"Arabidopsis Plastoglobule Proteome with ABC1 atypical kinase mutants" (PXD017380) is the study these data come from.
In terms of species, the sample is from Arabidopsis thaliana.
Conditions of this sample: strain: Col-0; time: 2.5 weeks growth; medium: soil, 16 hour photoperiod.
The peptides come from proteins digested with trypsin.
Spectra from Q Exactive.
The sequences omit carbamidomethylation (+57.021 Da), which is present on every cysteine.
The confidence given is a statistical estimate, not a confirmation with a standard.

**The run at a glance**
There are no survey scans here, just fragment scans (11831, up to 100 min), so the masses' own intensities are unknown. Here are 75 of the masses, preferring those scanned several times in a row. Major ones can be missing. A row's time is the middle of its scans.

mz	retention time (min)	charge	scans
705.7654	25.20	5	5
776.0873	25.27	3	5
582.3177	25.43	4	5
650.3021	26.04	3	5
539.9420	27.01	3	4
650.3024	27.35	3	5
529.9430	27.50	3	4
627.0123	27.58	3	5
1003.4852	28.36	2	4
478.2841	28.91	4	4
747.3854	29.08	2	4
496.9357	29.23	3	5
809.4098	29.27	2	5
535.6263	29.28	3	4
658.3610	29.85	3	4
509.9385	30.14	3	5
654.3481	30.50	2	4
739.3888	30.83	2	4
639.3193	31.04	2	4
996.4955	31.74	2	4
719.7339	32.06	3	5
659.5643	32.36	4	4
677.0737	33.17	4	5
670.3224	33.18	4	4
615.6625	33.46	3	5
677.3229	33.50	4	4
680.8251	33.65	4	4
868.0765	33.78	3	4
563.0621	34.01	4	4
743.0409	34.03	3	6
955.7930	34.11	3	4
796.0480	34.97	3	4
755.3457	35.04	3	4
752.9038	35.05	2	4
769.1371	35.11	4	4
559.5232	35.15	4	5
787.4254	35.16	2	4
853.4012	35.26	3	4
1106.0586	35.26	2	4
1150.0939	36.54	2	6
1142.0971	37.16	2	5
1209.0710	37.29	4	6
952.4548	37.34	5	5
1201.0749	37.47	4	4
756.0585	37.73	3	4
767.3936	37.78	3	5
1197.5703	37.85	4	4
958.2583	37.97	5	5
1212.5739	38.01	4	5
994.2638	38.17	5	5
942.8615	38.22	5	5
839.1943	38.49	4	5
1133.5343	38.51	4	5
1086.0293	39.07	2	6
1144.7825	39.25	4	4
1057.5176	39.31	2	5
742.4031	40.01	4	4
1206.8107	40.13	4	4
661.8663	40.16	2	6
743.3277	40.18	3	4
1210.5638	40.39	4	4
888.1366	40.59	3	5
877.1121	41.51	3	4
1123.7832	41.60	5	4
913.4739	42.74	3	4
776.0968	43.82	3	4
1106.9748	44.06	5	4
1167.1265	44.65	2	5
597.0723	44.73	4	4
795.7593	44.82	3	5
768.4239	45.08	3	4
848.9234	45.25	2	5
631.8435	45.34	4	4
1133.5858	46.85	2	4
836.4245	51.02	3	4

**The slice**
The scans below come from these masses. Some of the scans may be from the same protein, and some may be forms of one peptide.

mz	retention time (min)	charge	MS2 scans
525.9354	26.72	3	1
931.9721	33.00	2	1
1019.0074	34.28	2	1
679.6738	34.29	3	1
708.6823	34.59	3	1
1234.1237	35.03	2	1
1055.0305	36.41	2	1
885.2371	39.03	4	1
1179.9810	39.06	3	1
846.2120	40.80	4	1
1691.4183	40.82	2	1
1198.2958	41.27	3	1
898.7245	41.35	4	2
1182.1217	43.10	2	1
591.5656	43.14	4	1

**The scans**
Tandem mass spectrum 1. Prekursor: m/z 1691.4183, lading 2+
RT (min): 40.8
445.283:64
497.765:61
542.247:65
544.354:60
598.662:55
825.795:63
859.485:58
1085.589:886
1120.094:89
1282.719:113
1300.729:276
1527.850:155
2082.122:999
Peak labels:
mz,ion
445.28,y(4)+
544.35,y(5)+
859.49,y(8)+
1085.59,y(10)+
1527.85,y(14)+
2082.12,y(19)+
1300.73,b(12)+
1282.72,b(12)-H2O+
Ranked matches:
#1 VQIKFEQGVIGTPQLTDSIEIPESVEVLGQK | low, 60%
From: Probable plastid-lipid-associated protein 1, chloroplastic (PAP1, O81439), if the peptide is right

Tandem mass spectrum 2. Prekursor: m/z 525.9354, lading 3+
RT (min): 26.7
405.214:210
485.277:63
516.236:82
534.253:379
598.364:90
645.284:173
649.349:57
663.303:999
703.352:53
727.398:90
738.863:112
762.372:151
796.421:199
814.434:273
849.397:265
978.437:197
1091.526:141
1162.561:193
Peak labels:
mz,ion
405.21,y(3)+
534.25,y(4)+
663.30,y(5)+
762.37,y(6)+
849.40,y(7)+
978.44,y(8)+
1091.53,y(9)+
1162.56,y(10)+
703.35,y(12)++
738.86,y(13)++
485.28,b(5)+
598.36,b(6)+
727.40,b(7)+
814.43,b(8)+
516.24,y(4)-H2O+
645.28,y(5)-H2O+
796.42,b(8)-H2O+
Ranked matches:
#1 VADKAIESVEETER | very high, 99%
From: Probable plastid-lipid-associated protein 1, chloroplastic (PAP1, O81439)

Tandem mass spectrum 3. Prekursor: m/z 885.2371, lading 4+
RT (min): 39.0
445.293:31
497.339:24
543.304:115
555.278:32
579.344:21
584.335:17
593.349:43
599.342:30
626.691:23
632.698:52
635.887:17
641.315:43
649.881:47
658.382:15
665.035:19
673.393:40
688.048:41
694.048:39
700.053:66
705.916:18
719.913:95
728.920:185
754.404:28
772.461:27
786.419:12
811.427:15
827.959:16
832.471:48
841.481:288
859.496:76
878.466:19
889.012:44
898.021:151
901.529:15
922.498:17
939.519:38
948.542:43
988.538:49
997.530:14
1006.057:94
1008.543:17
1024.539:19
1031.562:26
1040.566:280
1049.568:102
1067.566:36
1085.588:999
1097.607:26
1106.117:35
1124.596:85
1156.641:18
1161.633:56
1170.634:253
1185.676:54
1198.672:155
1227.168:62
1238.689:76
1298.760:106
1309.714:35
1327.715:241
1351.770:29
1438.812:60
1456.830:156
Peak labels:
mz,ion
673.39,y(6)+
772.46,y(7)+
859.50,y(8)+
988.54,y(9)+
1085.59,y(10)+
543.30,y(10)++
1198.67,y(11)+
1327.72,y(12)+
901.53,b(7)+
1185.68,b(10)+
593.35,b(10)++
1298.76,b(11)+
649.88,b(11)++
1456.83,b(13)+
728.92,b(13)++
841.48,b(15)++
898.02,b(16)++
948.54,b(17)++
632.70,b(17)+++
1006.06,b(18)++
1049.57,b(19)++
700.05,b(19)+++
1106.12,b(20)++
1170.63,b(21)++
1227.17,b(22)++
1067.57,y(10)-H2O+
1309.71,y(12)-H2O+
584.34,b(10)-H2O++
1438.81,b(13)-H2O+
719.91,b(13)-H2O++
832.47,b(15)-H2O++
889.01,b(16)-H2O++
997.53,b(18)-NH3++
1040.57,b(19)-H2O++
1097.61,b(20)-NH3++
1161.63,b(21)-H2O++
555.28,int PQLTD
641.32,int PESVEV
Ranked matches:
#1 RVQIKFEQGVIGTPQLTDSIEIPESVEVLGQK | very high, 99%
From: Probable plastid-lipid-associated protein 1, chloroplastic (PAP1, O81439)

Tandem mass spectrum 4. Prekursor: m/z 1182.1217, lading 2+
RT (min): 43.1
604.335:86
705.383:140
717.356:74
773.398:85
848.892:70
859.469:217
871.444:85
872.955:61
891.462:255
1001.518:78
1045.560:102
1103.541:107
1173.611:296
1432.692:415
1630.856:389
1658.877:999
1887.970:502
Peak labels:
mz,ion
604.34,y(5)+
705.38,y(6)+
859.47,y(15)++
1103.54,b(11)+
1432.69,b(14)+
773.40,b(15)++
1658.88,b(16)+
1887.97,b(18)+
871.44,b(17)-H2O++
1173.61,prec-NH3++
Ranked matches:
#1 GLSVSSDTRAEISELITQLESK | high, 90%
From: Probable plastid-lipid-associated protein 1, chloroplastic (PAP1, O81439)

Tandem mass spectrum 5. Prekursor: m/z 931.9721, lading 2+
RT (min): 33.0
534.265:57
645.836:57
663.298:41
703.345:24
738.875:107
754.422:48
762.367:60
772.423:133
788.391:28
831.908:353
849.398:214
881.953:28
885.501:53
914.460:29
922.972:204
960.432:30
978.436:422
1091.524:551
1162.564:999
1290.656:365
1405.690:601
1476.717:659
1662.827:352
Against scan 2, the neutral mass is about 287.15 Da heavier. Recurring here: that scan's y(5)+, y(6)+, y(7)+, y(8)+, y(9)+, y(10)+, y(12)++ and y(13)++. Moved by the same mass: that scan's b(5)+ to 772.42 (b(8)+ here), b(6)+ to 885.50 (b(9)+ here).
Peak labels:
mz,ion
663.30,y(5)+
762.37,y(6)+
849.40,y(7)+
978.44,y(8)+
1091.52,y(9)+
1162.56,y(10)+
1290.66,y(11)+
645.84,y(11)++
1405.69,y(12)+
703.35,y(12)++
1476.72,y(13)+
738.88,y(13)++
788.39,y(14)++
1662.83,y(15)+
831.91,y(15)++
772.42,b(8)+
885.50,b(9)+
960.43,y(8)-H2O+
754.42,b(8)-H2O+
922.97,prec-H2O++
Ranked matches:
#1 TVSVADKAIESVEETER | very high, 99%
From: Probable plastid-lipid-associated protein 1, chloroplastic (PAP1, O81439)

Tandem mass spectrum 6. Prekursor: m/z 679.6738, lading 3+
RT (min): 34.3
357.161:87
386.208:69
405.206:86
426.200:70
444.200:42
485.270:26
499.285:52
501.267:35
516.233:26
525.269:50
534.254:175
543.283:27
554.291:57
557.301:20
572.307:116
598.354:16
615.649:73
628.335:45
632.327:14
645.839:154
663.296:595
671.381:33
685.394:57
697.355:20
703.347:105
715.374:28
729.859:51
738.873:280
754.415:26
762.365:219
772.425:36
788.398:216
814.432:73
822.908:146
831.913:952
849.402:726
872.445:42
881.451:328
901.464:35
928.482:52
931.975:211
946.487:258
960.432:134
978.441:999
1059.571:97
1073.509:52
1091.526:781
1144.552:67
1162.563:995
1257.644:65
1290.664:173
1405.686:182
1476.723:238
Relative to scan 5, the neutral mass is about 174.07 Da heavier. The peaks in common include that scan's y(10)+, y(11)+, y(11)++, y(12)+, y(12)++, y(13)+, y(14)++ and y(15)++. Moved by the same mass: that scan's b(8)+ to 946.49 (b(10)+ here), b(9)+ to 1059.57 (b(11)+ here).
Peak labels:
mz,ion
534.25,y(4)+
663.30,y(5)+
762.37,y(6)+
849.40,y(7)+
978.44,y(8)+
1091.53,y(9)+
1162.56,y(10)+
1290.66,y(11)+
645.84,y(11)++
1405.69,y(12)+
703.35,y(12)++
1476.72,y(13)+
788.40,y(14)++
831.91,y(15)++
881.45,y(16)++
931.98,y(17)++
632.33,b(7)+
946.49,b(10)+
1059.57,b(11)+
960.43,y(8)-H2O+
1073.51,y(9)-H2O+
1144.55,y(10)-H2O+
729.86,y(13)-H2O++
822.91,y(15)-H2O++
872.45,y(16)-H2O++
543.28,b(6)-H2O+
928.48,b(10)-H2O+
1257.64,b(13)-H2O+
386.21,int ADKA
Ranked matches:
#1 SSTVSVADKAIESVEETER | very high, 99%
From: Probable plastid-lipid-associated protein 1, chloroplastic (PAP1, O81439)

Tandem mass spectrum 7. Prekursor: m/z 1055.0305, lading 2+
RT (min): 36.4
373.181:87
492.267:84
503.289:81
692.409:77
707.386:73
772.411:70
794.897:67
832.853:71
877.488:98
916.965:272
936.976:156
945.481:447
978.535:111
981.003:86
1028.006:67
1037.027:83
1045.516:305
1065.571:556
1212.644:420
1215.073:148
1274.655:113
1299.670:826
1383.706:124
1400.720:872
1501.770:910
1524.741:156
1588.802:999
Peak labels:
mz,ion
692.41,y(5)+
877.49,y(7)+
978.54,y(8)+
1065.57,y(9)+
1212.64,y(10)+
1299.67,y(11)+
1400.72,y(12)+
1501.77,y(13)+
1588.80,y(14)+
794.90,y(14)++
916.97,y(16)++
945.48,y(17)++
981.00,y(18)++
373.18,b(4)+
1383.71,y(12)-NH3+
936.98,y(17)-NH3++
1045.52,prec-H2O++
Ranked matches:
#1 FAGPFSTTSFSTNAKFEIR with an M+1 precursor | very high, 99%
From: Probable plastid-lipid-associated protein 1, chloroplastic (PAP1, O81439)

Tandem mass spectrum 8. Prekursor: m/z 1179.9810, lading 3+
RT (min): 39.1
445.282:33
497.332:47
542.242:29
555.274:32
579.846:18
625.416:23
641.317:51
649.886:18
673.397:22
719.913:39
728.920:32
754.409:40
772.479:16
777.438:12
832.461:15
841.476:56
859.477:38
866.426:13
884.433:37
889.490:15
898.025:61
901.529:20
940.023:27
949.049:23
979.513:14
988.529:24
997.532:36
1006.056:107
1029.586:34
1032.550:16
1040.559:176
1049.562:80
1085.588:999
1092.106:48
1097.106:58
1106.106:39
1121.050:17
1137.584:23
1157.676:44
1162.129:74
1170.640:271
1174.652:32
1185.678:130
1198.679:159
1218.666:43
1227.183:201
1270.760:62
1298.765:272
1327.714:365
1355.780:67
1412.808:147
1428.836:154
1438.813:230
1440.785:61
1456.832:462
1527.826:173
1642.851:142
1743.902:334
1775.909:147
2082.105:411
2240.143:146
The same neutral mass as scan 3, at another charge and at about the same time. Recurring here: scan 3's b(21)++, b(22)++, y(6)+, y(8)+, y(9)+, y(10)+, y(11)+ and y(12)+.
Peak labels:
mz,ion
445.28,y(4)+
673.40,y(6)+
859.48,y(8)+
988.53,y(9)+
1085.59,y(10)+
1198.68,y(11)+
1327.71,y(12)+
1440.79,y(13)+
1527.83,y(14)+
1642.85,y(15)+
1743.90,y(16)+
2082.11,y(19)+
2240.14,y(21)+
625.42,b(5)+
772.48,b(6)+
901.53,b(7)+
1029.59,b(8)+
1185.68,b(10)+
1298.77,b(11)+
649.89,b(11)++
1355.78,b(12)+
1456.83,b(13)+
728.92,b(13)++
777.44,b(14)++
841.48,b(15)++
898.03,b(16)++
1006.06,b(18)++
1049.56,b(19)++
1106.11,b(20)++
1170.64,b(21)++
1227.18,b(22)++
1032.55,y(19)-H2O++
1438.81,b(13)-H2O+
719.91,b(13)-H2O++
832.46,b(15)-H2O++
889.49,b(16)-NH3++
940.02,b(17)-NH3++
997.53,b(18)-NH3++
1040.56,b(19)-H2O++
1097.11,b(20)-H2O++
1162.13,b(21)-NH3++
1218.67,b(22)-NH3++
1157.68,a(10)+
1270.76,a(11)+
1428.84,a(13)+
641.32,int PESVEV
Ranked matches:
#1 RVQIKFEQGVIGTPQLTDSIEIPESVEVLGQK | very high, 99%
From: Probable plastid-lipid-associated protein 1, chloroplastic (PAP1, O81439)

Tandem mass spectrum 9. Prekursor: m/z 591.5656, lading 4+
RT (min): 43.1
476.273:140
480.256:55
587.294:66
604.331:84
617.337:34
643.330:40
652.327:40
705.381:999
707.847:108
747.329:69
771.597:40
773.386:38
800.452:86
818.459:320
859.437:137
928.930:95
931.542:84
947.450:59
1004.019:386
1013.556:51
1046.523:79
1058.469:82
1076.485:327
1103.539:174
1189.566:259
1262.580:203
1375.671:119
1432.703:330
The same neutral mass as scan 4, at another charge and at about the same time. Recurring here: scan 4's b(11)+, b(14)+, b(15)++, y(5)+ and y(6)+.
Peak labels:
mz,ion
476.27,y(4)+
604.33,y(5)+
705.38,y(6)+
818.46,y(7)+
931.54,y(8)+
1004.02,y(18)++
1103.54,b(11)+
652.33,b(13)++
1432.70,b(14)+
773.39,b(15)++
587.29,y(5)-NH3+
800.45,y(7)-H2O+
643.33,b(13)-H2O++
707.85,b(14)-H2O++
Ranked matches:
#1 GLSVSSDTRAEISELITQLESK | high, 90%
From: Probable plastid-lipid-associated protein 1, chloroplastic (PAP1, O81439)

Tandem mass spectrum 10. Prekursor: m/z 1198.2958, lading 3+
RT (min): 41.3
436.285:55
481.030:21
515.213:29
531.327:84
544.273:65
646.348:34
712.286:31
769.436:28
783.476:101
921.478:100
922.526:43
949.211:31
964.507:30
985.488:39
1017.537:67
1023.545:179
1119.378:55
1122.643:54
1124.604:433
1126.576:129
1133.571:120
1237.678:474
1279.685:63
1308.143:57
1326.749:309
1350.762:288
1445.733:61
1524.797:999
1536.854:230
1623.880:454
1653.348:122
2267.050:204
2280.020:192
Peak labels:
mz,ion
531.33,y(4)+
646.35,y(5)+
1023.55,y(8)+
1124.60,y(9)+
1237.68,y(10)+
1350.76,y(11)+
1536.85,y(12)+
1623.88,y(13)+
1133.57,y(19)++
1524.80,y(26)++
544.27,b(5)+
1326.75,b(12)+
515.21,int PSDNT
Ranked matches:
#1 TISNQPPLKFSLPSDNTQSWLLTTYLDKDLR with an M+1 precursor | high, 90%
From: Probable plastid-lipid-associated protein 1, chloroplastic (PAP1, O81439)

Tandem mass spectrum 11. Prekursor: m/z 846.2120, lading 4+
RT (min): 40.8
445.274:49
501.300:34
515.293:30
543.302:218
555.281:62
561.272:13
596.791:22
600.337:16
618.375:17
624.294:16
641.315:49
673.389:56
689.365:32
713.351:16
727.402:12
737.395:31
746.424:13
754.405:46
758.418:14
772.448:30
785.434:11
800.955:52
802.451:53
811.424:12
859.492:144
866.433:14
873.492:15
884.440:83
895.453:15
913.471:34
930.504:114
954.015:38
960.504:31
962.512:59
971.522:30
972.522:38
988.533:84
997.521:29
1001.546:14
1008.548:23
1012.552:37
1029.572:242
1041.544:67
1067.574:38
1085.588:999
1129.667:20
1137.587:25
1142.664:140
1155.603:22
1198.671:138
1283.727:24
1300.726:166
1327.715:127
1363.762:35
Relative to scan 3, the neutral mass is about 156.10 Da lighter. Shared peaks include that scan's y(6)+, y(7)+, y(8)+, y(9)+, y(10)+, y(10)++, y(11)+ and y(12)+. Shifted by that mass, divided by the ion's charge: that scan's b(10)+ to 1029.57 (b(9)+ here), b(10)++ to 515.29 (b(9)++ here), b(11)+ to 1142.66 (b(10)+ here), b(13)+ to 1300.73 (b(12)+ here), b(19)++ to 971.52 (b(18)++ here).
Peak labels:
mz,ion
445.27,y(4)+
673.39,y(6)+
772.45,y(7)+
859.49,y(8)+
988.53,y(9)+
1085.59,y(10)+
543.30,y(10)++
1198.67,y(11)+
1327.72,y(12)+
1041.54,y(19)++
873.49,b(7)+
930.50,b(8)+
1029.57,b(9)+
515.29,b(9)++
1142.66,b(10)+
600.34,b(11)++
1300.73,b(12)+
971.52,b(18)++
1067.57,y(10)-H2O+
913.47,b(8)-NH3+
1012.55,b(9)-NH3+
962.51,b(18)-H2O++
555.28,int PQLTD
641.32,int PESVEV
Ranked matches:
#1 VQIKFEQGVIGTPQLTDSIEIPESVEVLGQK | very high, 99%
From: Probable plastid-lipid-associated protein 1, chloroplastic (PAP1, O81439)

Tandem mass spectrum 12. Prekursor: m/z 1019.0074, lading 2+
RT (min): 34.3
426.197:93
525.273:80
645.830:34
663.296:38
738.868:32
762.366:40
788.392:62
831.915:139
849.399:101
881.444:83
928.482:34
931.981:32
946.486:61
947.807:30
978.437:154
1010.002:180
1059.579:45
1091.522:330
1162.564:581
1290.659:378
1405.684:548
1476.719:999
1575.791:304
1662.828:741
Same neutral mass as scan 6, at another charge and at about the same time. The peaks in common include scan 6's y(11)+, y(11)++, y(12)+, y(13)+, y(14)++, y(15)++, y(16)++ and y(17)++.
Peak labels:
mz,ion
663.30,y(5)+
762.37,y(6)+
849.40,y(7)+
978.44,y(8)+
1091.52,y(9)+
1162.56,y(10)+
1290.66,y(11)+
645.83,y(11)++
1405.68,y(12)+
1476.72,y(13)+
738.87,y(13)++
1575.79,y(14)+
788.39,y(14)++
1662.83,y(15)+
831.92,y(15)++
881.44,y(16)++
931.98,y(17)++
946.49,b(10)+
1059.58,b(11)+
928.48,b(10)-H2O+
1010.00,prec-H2O++
Ranked matches:
#1 SSTVSVADKAIESVEETER | very high, 99%
From: Probable plastid-lipid-associated protein 1, chloroplastic (PAP1, O81439)

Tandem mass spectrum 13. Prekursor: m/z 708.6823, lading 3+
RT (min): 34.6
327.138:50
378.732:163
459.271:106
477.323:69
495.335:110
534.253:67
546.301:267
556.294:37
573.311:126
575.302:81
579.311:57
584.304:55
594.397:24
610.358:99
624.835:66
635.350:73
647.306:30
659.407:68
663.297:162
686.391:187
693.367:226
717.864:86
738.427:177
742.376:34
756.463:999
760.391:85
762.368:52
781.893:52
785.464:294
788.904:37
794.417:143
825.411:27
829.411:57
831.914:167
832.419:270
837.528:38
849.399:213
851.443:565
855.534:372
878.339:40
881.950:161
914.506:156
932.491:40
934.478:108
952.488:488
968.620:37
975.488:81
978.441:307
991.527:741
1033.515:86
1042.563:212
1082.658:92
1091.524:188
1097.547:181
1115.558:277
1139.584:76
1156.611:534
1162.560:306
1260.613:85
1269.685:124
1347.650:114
Compared with scan 12, this peptide measures about 87.02 Da heavier. Shared peaks include scan 12's y(5)+, y(6)+, y(7)+, y(8)+, y(9)+, y(10)+ and y(15)++. Moved by the same mass, divided by the ion's charge: that scan's b(10)+ to 1033.52 (b(11)+ here), y(17)++ to 975.49 (y(18)++ here).
Peak labels:
mz,ion
534.25,y(4)+
663.30,y(5)+
762.37,y(6)+
849.40,y(7)+
978.44,y(8)+
1091.52,y(9)+
1162.56,y(10)+
831.91,y(15)++
975.49,y(18)++
1033.52,b(11)+
832.42,y(15)++ 13C
Ranked matches:
#1 SSSTVSVADKAIESVEETER | high, 90%
From: Probable plastid-lipid-associated protein 1, chloroplastic (PAP1, O81439)

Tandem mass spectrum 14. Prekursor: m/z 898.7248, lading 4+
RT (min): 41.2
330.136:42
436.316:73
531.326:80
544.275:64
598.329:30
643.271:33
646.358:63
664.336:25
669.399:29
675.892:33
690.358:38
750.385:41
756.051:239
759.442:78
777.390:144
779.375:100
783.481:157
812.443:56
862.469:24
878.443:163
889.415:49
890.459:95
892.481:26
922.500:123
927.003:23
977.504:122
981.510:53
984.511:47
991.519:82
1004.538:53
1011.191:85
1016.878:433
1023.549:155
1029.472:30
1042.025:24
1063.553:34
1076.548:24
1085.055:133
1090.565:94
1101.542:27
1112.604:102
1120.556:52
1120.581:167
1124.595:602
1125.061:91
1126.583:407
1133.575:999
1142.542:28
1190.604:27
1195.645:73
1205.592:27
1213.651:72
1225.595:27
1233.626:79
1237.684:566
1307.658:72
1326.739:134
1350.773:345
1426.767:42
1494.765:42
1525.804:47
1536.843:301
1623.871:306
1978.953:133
Peak labels:
mz,ion
531.33,y(4)+
646.36,y(5)+
759.44,y(6)+
922.50,y(7)+
1023.55,y(8)+
1124.60,y(9)+
1237.68,y(10)+
1350.77,y(11)+
675.89,y(11)++
1536.84,y(12)+
1623.87,y(13)+
812.44,y(13)++
927.00,y(15)++
1085.06,y(18)++
1133.58,y(19)++
756.05,y(19)+++
1233.63,y(21)++
984.51,y(25)+++
1016.88,y(26)+++
1126.58,y(29)+++
544.28,b(5)+
1213.65,b(11)+
1326.74,b(12)+
1076.55,y(18)-NH3++
1125.06,y(19)-NH3++
1195.65,b(11)-H2O+
598.33,b(11)-H2O++
643.27,int PSDNTQ
Ranked matches:
#1 TISNQPPLKFSLPSDNTQSWLLTTYLDKDLR | very high, 99%
From: Probable plastid-lipid-associated protein 1, chloroplastic (PAP1, O81439)

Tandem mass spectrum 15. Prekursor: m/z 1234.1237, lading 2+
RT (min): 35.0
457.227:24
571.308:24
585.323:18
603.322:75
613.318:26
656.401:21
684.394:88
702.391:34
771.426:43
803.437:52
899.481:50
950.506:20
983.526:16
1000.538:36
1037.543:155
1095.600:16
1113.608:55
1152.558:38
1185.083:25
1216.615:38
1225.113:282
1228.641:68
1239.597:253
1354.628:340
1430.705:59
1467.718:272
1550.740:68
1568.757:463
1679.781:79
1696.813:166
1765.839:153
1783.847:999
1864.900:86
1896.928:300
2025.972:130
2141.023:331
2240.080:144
Peak labels:
mz,ion
603.32,y(5)+
702.39,y(6)+
803.44,y(7)+
950.51,y(8)+
1037.54,y(9)+
1152.56,y(10)+
1239.60,y(11)+
1354.63,y(12)+
1467.72,y(13)+
1568.76,y(14)+
1696.81,y(15)+
1783.85,y(16)+
1896.93,y(17)+
2025.97,y(18)+
2141.02,y(19)+
2240.08,y(20)+
571.31,b(5)+
684.39,b(6)+
771.43,b(7)+
899.48,b(8)+
1000.54,b(9)+
1113.61,b(10)+
1228.64,b(11)+
1430.71,b(13)+
1765.84,b(16)+
1864.90,b(17)+
1550.74,y(14)-H2O+
1679.78,y(15)-NH3+
1095.60,b(10)-H2O+
656.40,a(6)+
1225.11,prec-H2O++
457.23,int VDEI
Ranked matches:
#1 VKVDEISQTIDSDSFTVQNSVR | very high, 99%
From: Probable plastid-lipid-associated protein 1, chloroplastic (PAP1, O81439)

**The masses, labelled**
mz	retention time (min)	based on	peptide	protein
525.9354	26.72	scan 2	VADKAIESVEETER	PAP1
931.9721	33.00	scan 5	TVSVADKAIESVEETER	PAP1
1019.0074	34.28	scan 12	SSTVSVADKAIESVEETER	PAP1
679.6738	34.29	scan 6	SSTVSVADKAIESVEETER	PAP1
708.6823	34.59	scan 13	SSSTVSVADKAIESVEETER	PAP1
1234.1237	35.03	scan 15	VKVDEISQTIDSDSFTVQNSVR	PAP1
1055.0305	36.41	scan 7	FAGPFSTTSFSTNAKFEIR with an M+1 precursor	PAP1
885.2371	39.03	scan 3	RVQIKFEQGVIGTPQLTDSIEIPESVEVLGQK	PAP1
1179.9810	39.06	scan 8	RVQIKFEQGVIGTPQLTDSIEIPESVEVLGQK	PAP1
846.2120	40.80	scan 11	VQIKFEQGVIGTPQLTDSIEIPESVEVLGQK	PAP1
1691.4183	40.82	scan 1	VQIKFEQGVIGTPQLTDSIEIPESVEVLGQK (uncertain)	PAP1, if the peptide is right
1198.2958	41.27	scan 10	TISNQPPLKFSLPSDNTQSWLLTTYLDKDLR with an M+1 precursor	PAP1
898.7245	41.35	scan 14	TISNQPPLKFSLPSDNTQSWLLTTYLDKDLR	PAP1
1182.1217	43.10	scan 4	GLSVSSDTRAEISELITQLESK	PAP1
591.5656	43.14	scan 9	GLSVSSDTRAEISELITQLESK	PAP1

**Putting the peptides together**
- Scans 2, 3, 4, 5, 6, 7, 8, 9, 10, 11, 12, 13, 14 and 15: 10 peptides of Probable plastid-lipid-associated protein 1, chloroplastic (PAP1, O81439). These scans cover residues 74-93, 108-129, 168-208, 212-243 and 266-296 of its 318 residues. Scan 1 may belong here too.